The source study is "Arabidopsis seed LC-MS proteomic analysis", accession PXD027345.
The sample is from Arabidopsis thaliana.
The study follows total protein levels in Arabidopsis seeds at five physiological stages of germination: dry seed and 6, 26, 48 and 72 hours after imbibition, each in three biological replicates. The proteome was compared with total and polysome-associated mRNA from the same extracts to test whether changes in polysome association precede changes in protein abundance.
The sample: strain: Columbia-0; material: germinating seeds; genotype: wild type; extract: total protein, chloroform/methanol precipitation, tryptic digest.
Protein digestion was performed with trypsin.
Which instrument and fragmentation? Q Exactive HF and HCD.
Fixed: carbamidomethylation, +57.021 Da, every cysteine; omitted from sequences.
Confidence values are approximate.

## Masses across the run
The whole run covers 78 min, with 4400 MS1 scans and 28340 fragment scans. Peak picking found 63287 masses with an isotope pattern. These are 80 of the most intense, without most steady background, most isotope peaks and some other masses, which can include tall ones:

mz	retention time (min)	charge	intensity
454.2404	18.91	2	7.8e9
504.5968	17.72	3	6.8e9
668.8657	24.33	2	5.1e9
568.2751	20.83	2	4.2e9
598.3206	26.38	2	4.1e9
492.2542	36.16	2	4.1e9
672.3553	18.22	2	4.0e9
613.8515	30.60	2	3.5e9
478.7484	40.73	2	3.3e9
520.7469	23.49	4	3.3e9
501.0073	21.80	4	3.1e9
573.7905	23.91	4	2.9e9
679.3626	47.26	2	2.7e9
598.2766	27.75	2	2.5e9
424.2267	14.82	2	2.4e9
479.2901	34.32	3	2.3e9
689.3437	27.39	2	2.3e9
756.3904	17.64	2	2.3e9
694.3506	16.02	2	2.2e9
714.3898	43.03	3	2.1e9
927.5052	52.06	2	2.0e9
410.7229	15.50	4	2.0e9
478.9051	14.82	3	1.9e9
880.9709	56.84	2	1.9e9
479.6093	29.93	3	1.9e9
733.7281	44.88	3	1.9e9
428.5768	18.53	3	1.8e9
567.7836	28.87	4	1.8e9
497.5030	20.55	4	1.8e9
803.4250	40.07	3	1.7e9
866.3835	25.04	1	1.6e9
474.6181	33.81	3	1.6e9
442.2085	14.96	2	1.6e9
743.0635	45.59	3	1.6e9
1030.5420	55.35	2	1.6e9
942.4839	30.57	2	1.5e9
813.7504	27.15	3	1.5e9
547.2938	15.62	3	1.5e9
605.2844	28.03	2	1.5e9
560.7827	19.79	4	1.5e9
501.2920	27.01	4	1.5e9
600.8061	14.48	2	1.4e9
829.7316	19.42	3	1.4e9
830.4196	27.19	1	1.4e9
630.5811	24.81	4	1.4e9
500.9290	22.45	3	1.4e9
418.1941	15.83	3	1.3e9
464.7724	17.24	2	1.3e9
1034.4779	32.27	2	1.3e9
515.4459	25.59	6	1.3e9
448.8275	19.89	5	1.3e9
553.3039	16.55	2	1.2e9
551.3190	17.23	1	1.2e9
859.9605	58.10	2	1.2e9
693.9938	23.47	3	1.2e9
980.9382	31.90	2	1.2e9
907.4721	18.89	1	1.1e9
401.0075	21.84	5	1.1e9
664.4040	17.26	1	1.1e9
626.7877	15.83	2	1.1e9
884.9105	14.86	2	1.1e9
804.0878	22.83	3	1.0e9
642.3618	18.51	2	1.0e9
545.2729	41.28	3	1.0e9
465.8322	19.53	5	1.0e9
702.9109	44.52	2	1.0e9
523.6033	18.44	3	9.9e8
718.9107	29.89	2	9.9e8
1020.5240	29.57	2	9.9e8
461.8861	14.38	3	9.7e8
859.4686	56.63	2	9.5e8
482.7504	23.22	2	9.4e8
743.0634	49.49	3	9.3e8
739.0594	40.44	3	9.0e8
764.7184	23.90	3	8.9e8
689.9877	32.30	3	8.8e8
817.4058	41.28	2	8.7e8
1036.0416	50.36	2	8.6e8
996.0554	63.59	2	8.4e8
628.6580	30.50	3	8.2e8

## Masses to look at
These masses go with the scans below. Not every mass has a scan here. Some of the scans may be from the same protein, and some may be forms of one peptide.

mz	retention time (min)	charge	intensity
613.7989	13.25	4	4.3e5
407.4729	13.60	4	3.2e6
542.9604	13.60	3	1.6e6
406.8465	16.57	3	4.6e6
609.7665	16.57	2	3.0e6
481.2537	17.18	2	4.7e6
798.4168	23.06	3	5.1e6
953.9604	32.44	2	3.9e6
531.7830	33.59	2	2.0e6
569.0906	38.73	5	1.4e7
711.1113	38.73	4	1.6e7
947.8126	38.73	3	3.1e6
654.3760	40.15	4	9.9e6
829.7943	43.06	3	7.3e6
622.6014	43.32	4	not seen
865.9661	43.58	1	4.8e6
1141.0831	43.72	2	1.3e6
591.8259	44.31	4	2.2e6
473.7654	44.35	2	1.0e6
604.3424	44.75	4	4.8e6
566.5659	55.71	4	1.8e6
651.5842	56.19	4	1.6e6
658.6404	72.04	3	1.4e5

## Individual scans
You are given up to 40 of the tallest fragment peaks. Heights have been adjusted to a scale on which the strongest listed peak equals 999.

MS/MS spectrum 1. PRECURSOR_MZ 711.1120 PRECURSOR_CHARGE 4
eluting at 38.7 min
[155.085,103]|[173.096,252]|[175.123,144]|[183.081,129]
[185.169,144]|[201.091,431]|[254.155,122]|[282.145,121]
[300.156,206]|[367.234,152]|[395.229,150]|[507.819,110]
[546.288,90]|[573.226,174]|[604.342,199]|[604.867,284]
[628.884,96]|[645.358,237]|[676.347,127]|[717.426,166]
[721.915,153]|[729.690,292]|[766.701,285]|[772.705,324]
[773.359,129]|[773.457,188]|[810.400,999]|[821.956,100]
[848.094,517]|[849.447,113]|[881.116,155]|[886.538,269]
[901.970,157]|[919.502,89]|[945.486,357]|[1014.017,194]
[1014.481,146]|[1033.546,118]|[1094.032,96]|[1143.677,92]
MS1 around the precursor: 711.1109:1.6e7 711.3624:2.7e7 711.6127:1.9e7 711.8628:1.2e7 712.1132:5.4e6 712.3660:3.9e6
Ranked matches:
- EAVILECHSCAEGEIEKLKVEIER (0.99)
From: Vicilin-like seed storage protein At4g36700 (At4g36700, F4JQG6)
Explained peaks: 282.15 b3-H2O | 300.16 b3 | 395.23 b4-H2O | 507.82 y8(2+) | 546.29 y4 | 628.88 y10(2+) | 645.36 y5 | 676.35 y17(3+) | 721.92 y12(2+) | 729.69 y18(3+) | 772.71 y19(3+) | 773.46 y6 | 810.40 y20(3+) | 821.96 y14(2+) | 848.09 y21(3+) | 881.12 y22(3+) | 886.54 y7 | 901.97 y15(2+) | 945.49 y16(2+) | 1014.02 y17(2+) | 1094.03 y18(2+) | 1143.68 y9

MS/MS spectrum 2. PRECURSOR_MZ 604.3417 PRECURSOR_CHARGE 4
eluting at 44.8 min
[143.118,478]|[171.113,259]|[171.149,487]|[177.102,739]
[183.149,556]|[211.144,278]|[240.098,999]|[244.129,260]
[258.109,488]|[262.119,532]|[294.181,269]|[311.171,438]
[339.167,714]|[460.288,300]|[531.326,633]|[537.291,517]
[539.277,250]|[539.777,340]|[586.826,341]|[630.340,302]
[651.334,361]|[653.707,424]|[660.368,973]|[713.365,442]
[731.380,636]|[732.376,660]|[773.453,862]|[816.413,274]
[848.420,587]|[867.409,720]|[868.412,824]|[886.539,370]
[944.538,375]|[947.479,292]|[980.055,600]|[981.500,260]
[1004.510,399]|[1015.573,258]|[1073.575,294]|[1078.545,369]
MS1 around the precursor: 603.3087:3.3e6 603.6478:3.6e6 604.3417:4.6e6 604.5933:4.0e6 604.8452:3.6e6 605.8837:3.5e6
Ranked matches:
- EQVVAGTLHHLTLEILEAGQKK (0.90)
From: Cysteine proteinase inhibitor 6 (CYS6, Q8H0X6)
Explained peaks: 240.10 b2-H2O | 258.11 b2 | 339.17 b3-H2O | 460.29 y4 | 531.33 y5 | 653.71 y18(3+) | 660.37 y6 | 773.45 y7 | 886.54 y8 | 944.54 y17(2+) | 980.06 y18(2+) | 1015.57 y9

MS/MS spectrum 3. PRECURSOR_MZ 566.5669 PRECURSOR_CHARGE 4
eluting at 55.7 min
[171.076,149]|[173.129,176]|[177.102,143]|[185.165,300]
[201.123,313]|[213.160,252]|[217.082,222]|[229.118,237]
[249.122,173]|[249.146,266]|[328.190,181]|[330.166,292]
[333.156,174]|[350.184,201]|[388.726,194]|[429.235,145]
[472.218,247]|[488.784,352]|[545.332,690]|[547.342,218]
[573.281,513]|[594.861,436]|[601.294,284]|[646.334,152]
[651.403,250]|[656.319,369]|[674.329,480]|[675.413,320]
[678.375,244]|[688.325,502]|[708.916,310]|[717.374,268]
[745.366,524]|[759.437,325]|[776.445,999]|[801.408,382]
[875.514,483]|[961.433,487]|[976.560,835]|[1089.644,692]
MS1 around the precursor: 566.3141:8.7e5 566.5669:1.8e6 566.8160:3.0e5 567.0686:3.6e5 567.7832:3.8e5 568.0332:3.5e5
Ranked matches:
- LRDGMTATDLVLTVTQMLRK picked at isotope +1 (0.90)
Explained peaks: 173.13 TV-CO internal | 185.17 LV-CO internal | 201.12 TV internal | 213.16 LV internal | 217.08 TD internal | 229.12 DL internal | 330.17 TDL internal | 388.73 y6(2+) | 429.24 TDLV internal | 472.22 b9-H2O(2+) | 488.78 y8(2+) | 545.33 y9(2+) | 547.34 y4 | 573.28 b5 | 594.86 y10(2+) | 646.33 a6 | 651.40 y11(2+) | 656.32 b6-H2O | 674.33 b6 | 708.92 y12(2+) | 717.37 a7 | 745.37 b7 | 759.44 y13(2+) | 776.45 y6 | 875.51 y7 | 961.43 b9 | 976.56 y8 | 1089.64 y9

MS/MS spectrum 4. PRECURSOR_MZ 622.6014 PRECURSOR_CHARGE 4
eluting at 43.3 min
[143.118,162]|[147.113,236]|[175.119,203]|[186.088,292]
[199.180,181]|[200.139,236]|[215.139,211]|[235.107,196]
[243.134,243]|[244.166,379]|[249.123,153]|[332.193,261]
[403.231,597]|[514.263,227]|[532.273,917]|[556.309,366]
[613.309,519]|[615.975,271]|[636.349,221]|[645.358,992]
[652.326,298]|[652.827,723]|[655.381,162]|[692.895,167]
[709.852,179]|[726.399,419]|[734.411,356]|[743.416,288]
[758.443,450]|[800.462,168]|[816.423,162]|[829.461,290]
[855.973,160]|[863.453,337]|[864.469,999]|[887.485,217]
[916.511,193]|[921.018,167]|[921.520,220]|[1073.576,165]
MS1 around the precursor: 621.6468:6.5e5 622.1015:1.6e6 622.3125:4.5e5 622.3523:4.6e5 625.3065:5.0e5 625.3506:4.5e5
Ranked matches:
- AKEQVVAGTLHHLTLEILEAGQK picked at isotope +2 (0.99)
From: Cysteine proteinase inhibitor 6 (CYS6, Q8H0X6)
Explained peaks: 147.11 y1 | 186.09 GQ internal | 200.14 b2 | 215.14 TL internal | 243.13 LE internal | 332.19 y3 | 403.23 y4 | 514.26 y5-H2O | 532.27 y5 | 556.31 b5 | 636.35 b12(2+) | 645.36 y6 | 655.38 b6 | 692.90 b13(2+) | 734.41 b14-H2O(2+) | 743.42 b14(2+) | 758.44 y7 | 864.47 b16(2+) | 887.49 y8 | 921.02 b17(2+) | 921.52 b17(2+) M+1

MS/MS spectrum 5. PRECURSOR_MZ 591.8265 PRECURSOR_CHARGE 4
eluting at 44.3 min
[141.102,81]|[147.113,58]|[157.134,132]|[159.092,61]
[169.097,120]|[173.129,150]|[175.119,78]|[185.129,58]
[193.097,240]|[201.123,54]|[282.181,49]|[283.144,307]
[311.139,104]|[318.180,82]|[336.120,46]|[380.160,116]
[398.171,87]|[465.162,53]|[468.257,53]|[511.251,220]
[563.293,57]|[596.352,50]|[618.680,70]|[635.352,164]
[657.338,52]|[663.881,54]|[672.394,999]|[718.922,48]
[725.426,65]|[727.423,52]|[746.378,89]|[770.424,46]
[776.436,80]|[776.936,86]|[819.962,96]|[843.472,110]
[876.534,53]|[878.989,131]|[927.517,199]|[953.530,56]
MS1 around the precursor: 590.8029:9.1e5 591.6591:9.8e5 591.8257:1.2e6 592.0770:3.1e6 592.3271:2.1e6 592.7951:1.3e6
Ranked matches:
- FYSLPALNDPRVDKLPYSIR (0.90)
From: Aconitate hydratase 3, mitochondrial (ACO3, Q9SIB9)
Explained peaks: 141.10 PA-CO internal | 157.13 AL-CO internal | 169.10 PA internal | 173.13 SL-CO internal | 175.12 y1 | 185.13 AL internal | 201.12 SL internal | 282.18 LPA internal | 283.14 a2 | 311.14 b2 | 318.18 y5(2+) | 380.16 b3-H2O | 398.17 b3 | 468.26 DPRV internal | 511.25 b4 | 596.35 PRVDK internal | 618.68 y16(3+) | 635.35 y5 | 663.88 y11-NH3(2+) | 672.39 y11(2+) | 843.47 y14(2+) | 876.53 y7 | 878.99 y15(2+) | 927.52 y16(2+)

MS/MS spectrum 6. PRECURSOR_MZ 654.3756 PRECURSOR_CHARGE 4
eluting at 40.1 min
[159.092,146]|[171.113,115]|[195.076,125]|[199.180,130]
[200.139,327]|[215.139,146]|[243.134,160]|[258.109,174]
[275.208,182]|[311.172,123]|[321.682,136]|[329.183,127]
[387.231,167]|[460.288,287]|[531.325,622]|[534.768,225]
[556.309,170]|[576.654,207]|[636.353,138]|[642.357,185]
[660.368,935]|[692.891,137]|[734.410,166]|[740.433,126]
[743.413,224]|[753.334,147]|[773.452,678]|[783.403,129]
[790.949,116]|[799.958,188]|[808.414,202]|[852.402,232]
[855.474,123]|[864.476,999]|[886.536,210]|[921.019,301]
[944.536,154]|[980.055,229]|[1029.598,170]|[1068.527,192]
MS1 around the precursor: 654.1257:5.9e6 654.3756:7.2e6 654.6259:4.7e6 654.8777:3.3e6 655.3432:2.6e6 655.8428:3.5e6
Ranked matches:
- AKEQVVAGTLHHLTLEILEAGQKK picked at isotope +1 (0.99)
From: Cysteine proteinase inhibitor 6 (CYS6, Q8H0X6)
Explained peaks: 171.11 VA internal | 200.14 b2 | 215.14 TL internal | 243.13 LE internal | 258.11 EQ internal | 275.21 y2 | 311.17 b3-H2O | 321.68 y6-H2O(2+) | 329.18 b3 | 387.23 y7(2+) | 460.29 y4 | 531.33 y5 | 556.31 b5 | 576.65 b16(3+) | 636.35 b12(2+) | 642.36 y6-H2O | 660.37 y6 | 692.89 b13(2+) | 734.41 b14-H2O(2+) | 740.43 y13(2+) | 743.41 b14(2+) | 773.45 y7 | 790.95 b15-H2O(2+) | 799.96 b15(2+) | 855.47 b16-H2O(2+) | 864.48 b16(2+) | 886.54 y8 | 921.02 b17(2+) | 944.54 y17(2+) | 980.06 y18(2+) | 1029.60 y19(2+)

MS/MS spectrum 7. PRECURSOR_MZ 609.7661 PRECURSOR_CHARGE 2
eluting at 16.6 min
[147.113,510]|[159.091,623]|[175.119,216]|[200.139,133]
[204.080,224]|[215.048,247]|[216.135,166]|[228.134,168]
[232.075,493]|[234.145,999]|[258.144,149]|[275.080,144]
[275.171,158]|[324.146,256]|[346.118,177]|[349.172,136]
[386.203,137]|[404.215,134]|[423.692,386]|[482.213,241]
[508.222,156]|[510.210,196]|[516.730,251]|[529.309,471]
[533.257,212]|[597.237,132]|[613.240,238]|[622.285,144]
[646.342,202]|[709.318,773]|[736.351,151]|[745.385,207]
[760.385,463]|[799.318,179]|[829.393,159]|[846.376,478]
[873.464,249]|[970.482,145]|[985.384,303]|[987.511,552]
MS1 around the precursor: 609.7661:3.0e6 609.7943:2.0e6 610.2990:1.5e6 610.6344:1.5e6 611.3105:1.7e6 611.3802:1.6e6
Ranked matches:
- ADWHSCLDSK (0.99)
From: Aconitate hydratase 3, mitochondrial (ACO3, Q9SIB9)
Explained peaks: 147.11 y1 | 159.09 immonium W | 216.14 y2-H2O | 234.15 y2 | 324.15 WH internal | 349.17 y3 | 423.69 y7(2+) | 482.21 a4 | 508.22 y8-NH3(2+) | 510.21 b4 | 516.73 y8(2+) | 597.24 b5 | 622.29 y5 | 709.32 y6 | 846.38 y7 | 985.38 b8
Another precursor seems to contribute: ACNLNLEEQK (2+, m/z 609.79): 232.08 b2 | 275.17 y2 | 346.12 b3 | 404.22 y3 | 533.26 y4 | 646.34 y5 | 760.39 y6 | 873.46 y7 | 987.51 y8

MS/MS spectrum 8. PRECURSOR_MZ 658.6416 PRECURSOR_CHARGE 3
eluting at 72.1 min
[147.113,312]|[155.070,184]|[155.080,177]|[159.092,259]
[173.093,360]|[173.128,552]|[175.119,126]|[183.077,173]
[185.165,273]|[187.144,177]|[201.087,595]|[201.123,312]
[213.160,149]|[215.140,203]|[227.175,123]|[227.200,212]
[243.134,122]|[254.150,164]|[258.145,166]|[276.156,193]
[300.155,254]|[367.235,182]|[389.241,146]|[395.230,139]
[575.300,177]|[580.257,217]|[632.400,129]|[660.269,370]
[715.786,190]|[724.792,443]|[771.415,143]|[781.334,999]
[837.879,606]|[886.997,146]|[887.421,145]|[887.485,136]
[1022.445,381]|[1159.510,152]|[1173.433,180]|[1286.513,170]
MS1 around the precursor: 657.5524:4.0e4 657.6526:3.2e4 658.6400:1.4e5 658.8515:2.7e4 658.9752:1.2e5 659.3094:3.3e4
Compared with scan 1, the neutral mass is about 867.52 Da lighter. Shared peaks include scan 1's b3. Moved by the same mass, divided by the ion's charge: that scan's y9 to 276.16 (y2 here), y17(2+) to 580.26 (y10(2+) here), y18(2+) to 660.27 (y11(2+) here).
Ranked matches:
- EAVILECHSCAEGEIEK (0.99)
From: Vicilin-like seed storage protein At4g36700 (At4g36700, F4JQG6)
Explained peaks: 147.11 y1 | 173.09 a2 | 183.08 b2-H2O | 185.17 VI-CO internal | 201.09 b2 | 213.16 VI internal | 215.14 LE-CO internal | 227.18 IL internal | 243.13 LE internal | 258.15 y2-H2O | 276.16 y2 | 300.16 b3 | 389.24 y3 | 395.23 b4-H2O | 575.30 y5 | 580.26 y10(2+) | 660.27 y11(2+) | 715.79 y12-H2O(2+) | 724.79 y12(2+) | 781.33 y13(2+) | 837.88 y14(2+) | 887.42 y15(2+) | 1022.45 y9 | 1159.51 y10

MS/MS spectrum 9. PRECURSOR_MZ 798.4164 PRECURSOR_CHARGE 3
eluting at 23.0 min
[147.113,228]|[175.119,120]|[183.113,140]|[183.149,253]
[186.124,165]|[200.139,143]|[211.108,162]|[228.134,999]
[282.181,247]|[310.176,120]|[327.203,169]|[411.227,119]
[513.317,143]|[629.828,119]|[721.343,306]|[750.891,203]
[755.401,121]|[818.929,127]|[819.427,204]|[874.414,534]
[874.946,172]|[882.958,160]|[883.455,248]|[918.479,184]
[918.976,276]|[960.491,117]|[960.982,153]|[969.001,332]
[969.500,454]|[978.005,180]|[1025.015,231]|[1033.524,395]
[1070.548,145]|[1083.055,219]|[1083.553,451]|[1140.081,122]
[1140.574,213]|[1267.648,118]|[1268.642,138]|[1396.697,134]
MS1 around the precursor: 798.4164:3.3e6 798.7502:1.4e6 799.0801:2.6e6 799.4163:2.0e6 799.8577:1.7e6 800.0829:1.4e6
Ranked matches: no reliable match

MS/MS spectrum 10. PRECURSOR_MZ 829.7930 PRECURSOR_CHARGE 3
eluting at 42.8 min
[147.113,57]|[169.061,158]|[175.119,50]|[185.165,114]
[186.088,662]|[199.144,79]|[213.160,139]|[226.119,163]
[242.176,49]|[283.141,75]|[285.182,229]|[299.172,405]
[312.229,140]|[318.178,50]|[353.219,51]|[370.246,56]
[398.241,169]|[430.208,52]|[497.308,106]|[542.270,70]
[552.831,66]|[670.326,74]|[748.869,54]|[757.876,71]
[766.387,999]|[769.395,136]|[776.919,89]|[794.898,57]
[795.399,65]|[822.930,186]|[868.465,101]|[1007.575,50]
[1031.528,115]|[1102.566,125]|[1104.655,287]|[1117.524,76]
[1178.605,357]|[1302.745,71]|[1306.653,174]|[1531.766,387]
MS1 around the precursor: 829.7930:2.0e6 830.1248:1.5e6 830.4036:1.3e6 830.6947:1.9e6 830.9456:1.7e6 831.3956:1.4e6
Ranked matches:
- AKEQVVAGTLHHLTLEILEAGQ[Deamidated]K picked at isotope +1 (0.15)
- AKEQ[Deamidated]VVAGTLHHLTLEILEAGQK picked at isotope +1 (0.10)
- GQLQPVFEALDTLGSTKWRVNK (0.10)
- AKEQVVAGTLHHLTLEILEAGQK picked at isotope +2 (0.05)
From: Cysteine proteinase inhibitor 6 (CYS6, Q8H0X6), if the peptide is right
Explained peaks for the leading candidate: 147.11 y1

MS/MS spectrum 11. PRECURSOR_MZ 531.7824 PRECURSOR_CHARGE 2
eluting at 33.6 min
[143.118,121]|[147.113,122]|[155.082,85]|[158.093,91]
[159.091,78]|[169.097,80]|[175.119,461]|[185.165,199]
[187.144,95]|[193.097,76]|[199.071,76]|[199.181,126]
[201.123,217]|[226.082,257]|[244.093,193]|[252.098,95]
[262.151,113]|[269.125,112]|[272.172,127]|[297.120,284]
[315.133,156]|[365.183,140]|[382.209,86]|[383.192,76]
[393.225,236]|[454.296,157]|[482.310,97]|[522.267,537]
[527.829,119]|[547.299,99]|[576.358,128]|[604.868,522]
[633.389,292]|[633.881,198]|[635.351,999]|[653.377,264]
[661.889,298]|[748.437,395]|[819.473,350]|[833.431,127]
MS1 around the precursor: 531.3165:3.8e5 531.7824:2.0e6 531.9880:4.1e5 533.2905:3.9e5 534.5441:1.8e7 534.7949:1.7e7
Ranked matches:
- ENALLEFAR (0.99)
From: Cysteine proteinase inhibitor 6 (CYS6, Q8H0X6)
Explained peaks: 158.09 y1-NH3 | 175.12 y1 | 226.08 b2-H2O | 244.09 b2 | 297.12 b3-H2O | 315.13 b3 | 393.23 y3 | 522.27 y4 | 635.35 y5 | 748.44 y6 | 819.47 y7

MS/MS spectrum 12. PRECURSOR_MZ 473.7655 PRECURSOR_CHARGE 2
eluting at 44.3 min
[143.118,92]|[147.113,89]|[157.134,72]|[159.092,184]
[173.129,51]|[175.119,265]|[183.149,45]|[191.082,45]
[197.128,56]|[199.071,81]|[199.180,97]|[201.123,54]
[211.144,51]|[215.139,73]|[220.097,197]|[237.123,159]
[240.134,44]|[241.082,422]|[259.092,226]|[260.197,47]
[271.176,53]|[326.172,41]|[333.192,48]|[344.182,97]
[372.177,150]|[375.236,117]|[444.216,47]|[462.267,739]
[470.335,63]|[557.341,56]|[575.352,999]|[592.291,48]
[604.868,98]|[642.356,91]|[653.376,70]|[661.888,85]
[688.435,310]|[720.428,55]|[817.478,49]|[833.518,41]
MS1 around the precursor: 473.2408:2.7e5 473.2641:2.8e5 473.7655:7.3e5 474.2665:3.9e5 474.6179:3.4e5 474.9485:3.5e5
Ranked matches:
- [Acetyl]-SEILSSLR (0.99)
From: Aminopeptidase P1 (APP1, F4JQH3)
Explained peaks: 173.13 LS-CO internal | 175.12 y1 | 201.12 LS internal | 241.08 b2-H2O | 259.09 b2 | 271.18 y2-NH3 | 344.18 a3 | 372.18 b3 | 375.24 y3 | 462.27 y4 | 557.34 y5-H2O | 575.35 y5 | 688.44 y6 | 817.48 y7

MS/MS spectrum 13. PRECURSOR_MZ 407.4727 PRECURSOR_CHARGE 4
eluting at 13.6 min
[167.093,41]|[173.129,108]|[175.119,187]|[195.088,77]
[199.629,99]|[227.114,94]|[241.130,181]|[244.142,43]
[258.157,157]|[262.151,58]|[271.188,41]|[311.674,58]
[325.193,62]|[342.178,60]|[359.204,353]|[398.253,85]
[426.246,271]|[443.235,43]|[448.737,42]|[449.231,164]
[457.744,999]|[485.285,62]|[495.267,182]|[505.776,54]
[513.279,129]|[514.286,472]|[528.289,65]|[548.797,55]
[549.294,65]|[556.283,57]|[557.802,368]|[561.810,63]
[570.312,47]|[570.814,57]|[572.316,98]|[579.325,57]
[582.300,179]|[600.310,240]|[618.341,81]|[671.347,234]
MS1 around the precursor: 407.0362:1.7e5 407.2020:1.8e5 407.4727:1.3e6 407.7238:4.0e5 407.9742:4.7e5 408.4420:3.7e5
Ranked matches:
- TRPASSLSRPSQPSR (0.99)
From: Uncharacterized protein At4g28440 (At4g28440, O49453)
Explained peaks: 175.12 y1 | 241.13 b2-NH3 | 244.14 y2-H2O | 258.16 b2 | 262.15 y2 | 342.18 y3-NH3 | 359.20 y3 | 398.25 a4 | 426.25 b4 | 448.74 y8-H2O(2+) | 449.23 y8-NH3(2+) | 457.74 y8(2+) | 485.29 a5 | 495.27 b5-H2O | 505.78 y9-NH3(2+) | 513.28 b5 | 514.29 y9(2+) | 548.80 y10-H2O(2+) | 549.29 y10-NH3(2+) | 556.28 y5-H2O | 557.80 y10(2+) | 561.81 b11-H2O(2+) | 570.81 b11(2+) | 572.32 a6 | 582.30 b6-H2O | 600.31 b6 | 671.35 y6

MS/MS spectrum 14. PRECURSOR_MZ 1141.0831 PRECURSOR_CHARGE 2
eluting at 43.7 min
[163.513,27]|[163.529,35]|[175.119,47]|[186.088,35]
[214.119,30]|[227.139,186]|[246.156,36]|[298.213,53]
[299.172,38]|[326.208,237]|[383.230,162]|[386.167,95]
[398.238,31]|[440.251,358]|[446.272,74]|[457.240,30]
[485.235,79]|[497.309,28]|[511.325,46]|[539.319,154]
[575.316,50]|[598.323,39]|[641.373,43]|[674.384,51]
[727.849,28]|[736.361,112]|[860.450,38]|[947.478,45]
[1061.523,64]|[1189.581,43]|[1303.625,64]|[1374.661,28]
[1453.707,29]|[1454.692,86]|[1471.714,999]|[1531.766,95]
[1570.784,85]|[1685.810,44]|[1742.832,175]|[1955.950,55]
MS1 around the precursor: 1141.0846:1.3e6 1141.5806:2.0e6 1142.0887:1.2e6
Ranked matches:
- [Acetyl]-ALVGGVGDVPANQNSGEVESLAR (0.99)
From: Cysteine proteinase inhibitor 6 (CYS6, Q8H0X6)
Explained peaks: 175.12 y1 | 186.09 AN internal | 214.12 VGG internal | 227.14 b2 | 246.16 y2 | 298.21 a3 | 326.21 b3 | 383.23 b4 | 440.25 b5 | 446.27 y4 | 511.33 a6 | 539.32 b6 | 575.32 y5 | 674.38 y6 | 727.85 y14-NH3(2+) | 736.36 y14(2+) | 860.45 y8 | 947.48 y9 | 1061.52 y10 | 1189.58 y11 | 1303.63 y12 | 1374.66 y13 | 1453.71 y14-H2O | 1454.69 y14-NH3 | 1471.71 y14 | 1570.78 y15 | 1685.81 y16 | 1742.83 y17 | 1955.95 y20

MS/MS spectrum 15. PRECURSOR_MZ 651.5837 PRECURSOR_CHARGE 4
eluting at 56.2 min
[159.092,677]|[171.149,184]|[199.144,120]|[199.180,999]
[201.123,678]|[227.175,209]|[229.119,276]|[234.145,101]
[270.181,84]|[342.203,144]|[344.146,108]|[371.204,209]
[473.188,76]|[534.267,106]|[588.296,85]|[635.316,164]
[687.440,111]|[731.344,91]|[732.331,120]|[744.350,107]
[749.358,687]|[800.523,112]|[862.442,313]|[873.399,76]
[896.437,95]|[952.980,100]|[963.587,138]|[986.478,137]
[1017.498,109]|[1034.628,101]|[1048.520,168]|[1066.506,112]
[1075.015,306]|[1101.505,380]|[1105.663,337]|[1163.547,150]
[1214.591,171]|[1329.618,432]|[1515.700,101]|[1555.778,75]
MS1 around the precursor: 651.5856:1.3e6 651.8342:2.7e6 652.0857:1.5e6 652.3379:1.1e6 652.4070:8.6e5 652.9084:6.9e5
Ranked matches:
- LIDLDELTREEIDWLNTYHSK (0.99)
From: Aminopeptidase P1 (APP1, F4JQH3)
Explained peaks: 159.09 immonium W | 199.18 a2 | 201.12 ID-CO internal | 227.18 b2 | 229.12 ID internal | 234.15 y2 | 342.20 b3 | 344.15 DLD internal | 371.20 y3 | 473.19 DLDE internal | 534.27 y4 | 635.32 y5 | 731.34 y6-H2O | 732.33 y6-NH3 | 749.36 y6 | 862.44 y7 | 896.44 y14(2+) | 952.98 y15(2+) | 1017.50 y16(2+) | 1048.52 y8 | 1066.51 y17-NH3(2+) | 1075.02 y17(2+) | 1163.55 y9 | 1555.78 b13
Another precursor seems to contribute: VVAAYLLAVLSGK (2+, m/z 652.40): 199.14 b2 | 270.18 b3 | 687.44 y7 | 800.52 y8 | 963.59 y9 | 1034.63 y10 | 1105.66 y11

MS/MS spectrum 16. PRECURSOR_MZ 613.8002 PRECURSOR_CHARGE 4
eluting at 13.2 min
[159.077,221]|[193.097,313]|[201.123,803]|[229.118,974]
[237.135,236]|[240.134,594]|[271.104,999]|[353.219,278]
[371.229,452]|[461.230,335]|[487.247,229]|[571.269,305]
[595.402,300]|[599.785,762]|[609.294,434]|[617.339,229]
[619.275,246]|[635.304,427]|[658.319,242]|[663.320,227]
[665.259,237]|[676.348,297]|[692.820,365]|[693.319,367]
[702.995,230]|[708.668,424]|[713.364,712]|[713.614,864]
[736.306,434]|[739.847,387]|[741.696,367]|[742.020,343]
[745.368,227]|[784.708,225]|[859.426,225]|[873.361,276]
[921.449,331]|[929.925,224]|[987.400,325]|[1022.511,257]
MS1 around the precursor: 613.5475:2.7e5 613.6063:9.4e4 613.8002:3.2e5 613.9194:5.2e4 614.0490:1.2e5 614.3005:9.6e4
Ranked matches:
- VEVHKNHEGALHLNHAEQHHD picked at isotope +1 (0.99)
From: Cysteine proteinase inhibitor 6 (CYS6, Q8H0X6)
Explained peaks: 201.12 a2 | 229.12 b2 | 237.14 VH internal | 271.10 y2 | 487.25 b8(2+) | 609.29 p-NH3(4+) | 619.28 y10(2+) | 665.26 y5 | 676.35 b12(2+) | 708.67 y18(3+) | 736.31 y6 | 739.85 y13(2+) | 741.70 y19(3+) | 784.71 y20(3+) | 873.36 y7 | 929.93 y16(2+) | 987.40 y8 | 1022.51 b18(2+)

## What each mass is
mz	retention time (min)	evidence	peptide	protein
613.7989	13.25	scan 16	VEVHKNHEGALHLNHAEQHHD picked at isotope +1	CYS6
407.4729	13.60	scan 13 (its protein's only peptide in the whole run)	TRPASSLSRPSQPSR	At4g28440 (rests on one peptide)
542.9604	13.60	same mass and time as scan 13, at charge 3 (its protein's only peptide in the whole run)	TRPASSLSRPSQPSR	At4g28440 (rests on one peptide)
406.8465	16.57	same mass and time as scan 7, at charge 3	ADWHSCLDSK	ACO3
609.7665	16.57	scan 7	ADWHSCLDSK	ACO3
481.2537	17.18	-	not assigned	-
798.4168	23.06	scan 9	not assigned	-
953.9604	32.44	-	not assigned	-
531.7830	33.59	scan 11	ENALLEFAR	CYS6
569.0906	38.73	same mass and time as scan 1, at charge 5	EAVILECHSCAEGEIEKLKVEIER	At4g36700
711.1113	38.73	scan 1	EAVILECHSCAEGEIEKLKVEIER	At4g36700
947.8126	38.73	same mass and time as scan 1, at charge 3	EAVILECHSCAEGEIEKLKVEIER	At4g36700
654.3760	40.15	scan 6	AKEQVVAGTLHHLTLEILEAGQKK picked at isotope +1	CYS6
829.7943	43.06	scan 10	AKEQVVAGTLHHLTLEILEAGQ[Deamidated]K picked at isotope +1 (only a guess)	CYS6, if the peptide is right
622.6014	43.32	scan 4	AKEQVVAGTLHHLTLEILEAGQK picked at isotope +2	CYS6
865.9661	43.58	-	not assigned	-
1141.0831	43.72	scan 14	[Acetyl]-ALVGGVGDVPANQNSGEVESLAR	CYS6
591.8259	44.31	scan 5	FYSLPALNDPRVDKLPYSIR	ACO3
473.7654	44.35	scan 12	[Acetyl]-SEILSSLR	APP1
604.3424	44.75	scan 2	EQVVAGTLHHLTLEILEAGQKK	CYS6
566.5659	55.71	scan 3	LRDGMTATDLVLTVTQMLRK picked at isotope +1	-
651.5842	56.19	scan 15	LIDLDELTREEIDWLNTYHSK	APP1
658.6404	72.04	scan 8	EAVILECHSCAEGEIEK	At4g36700

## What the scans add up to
- Scans 1 and 8: 2 peptides of Vicilin-like seed storage protein At4g36700 (At4g36700, F4JQG6). These scans cover residues 429-452 of its 522 residues.
- Scans 2, 4, 6, 11, 14 and 16: 6 peptides of Cysteine proteinase inhibitor 6 (CYS6, Q8H0X6). These scans cover residues 35-57, 67-75, 79-102 and 214-234 of its 234 residues. Scan 10 may belong here too.
- Scans 5 and 7: 2 peptides of Aconitate hydratase 3, mitochondrial (ACO3, Q9SIB9). These scans cover residues 117-136 and 483-492 of its 990 residues.
- Scans 12 and 15: 2 peptides of Aminopeptidase P1 (APP1, F4JQH3). These scans cover residues 2-9 and 597-617 of its 645 residues.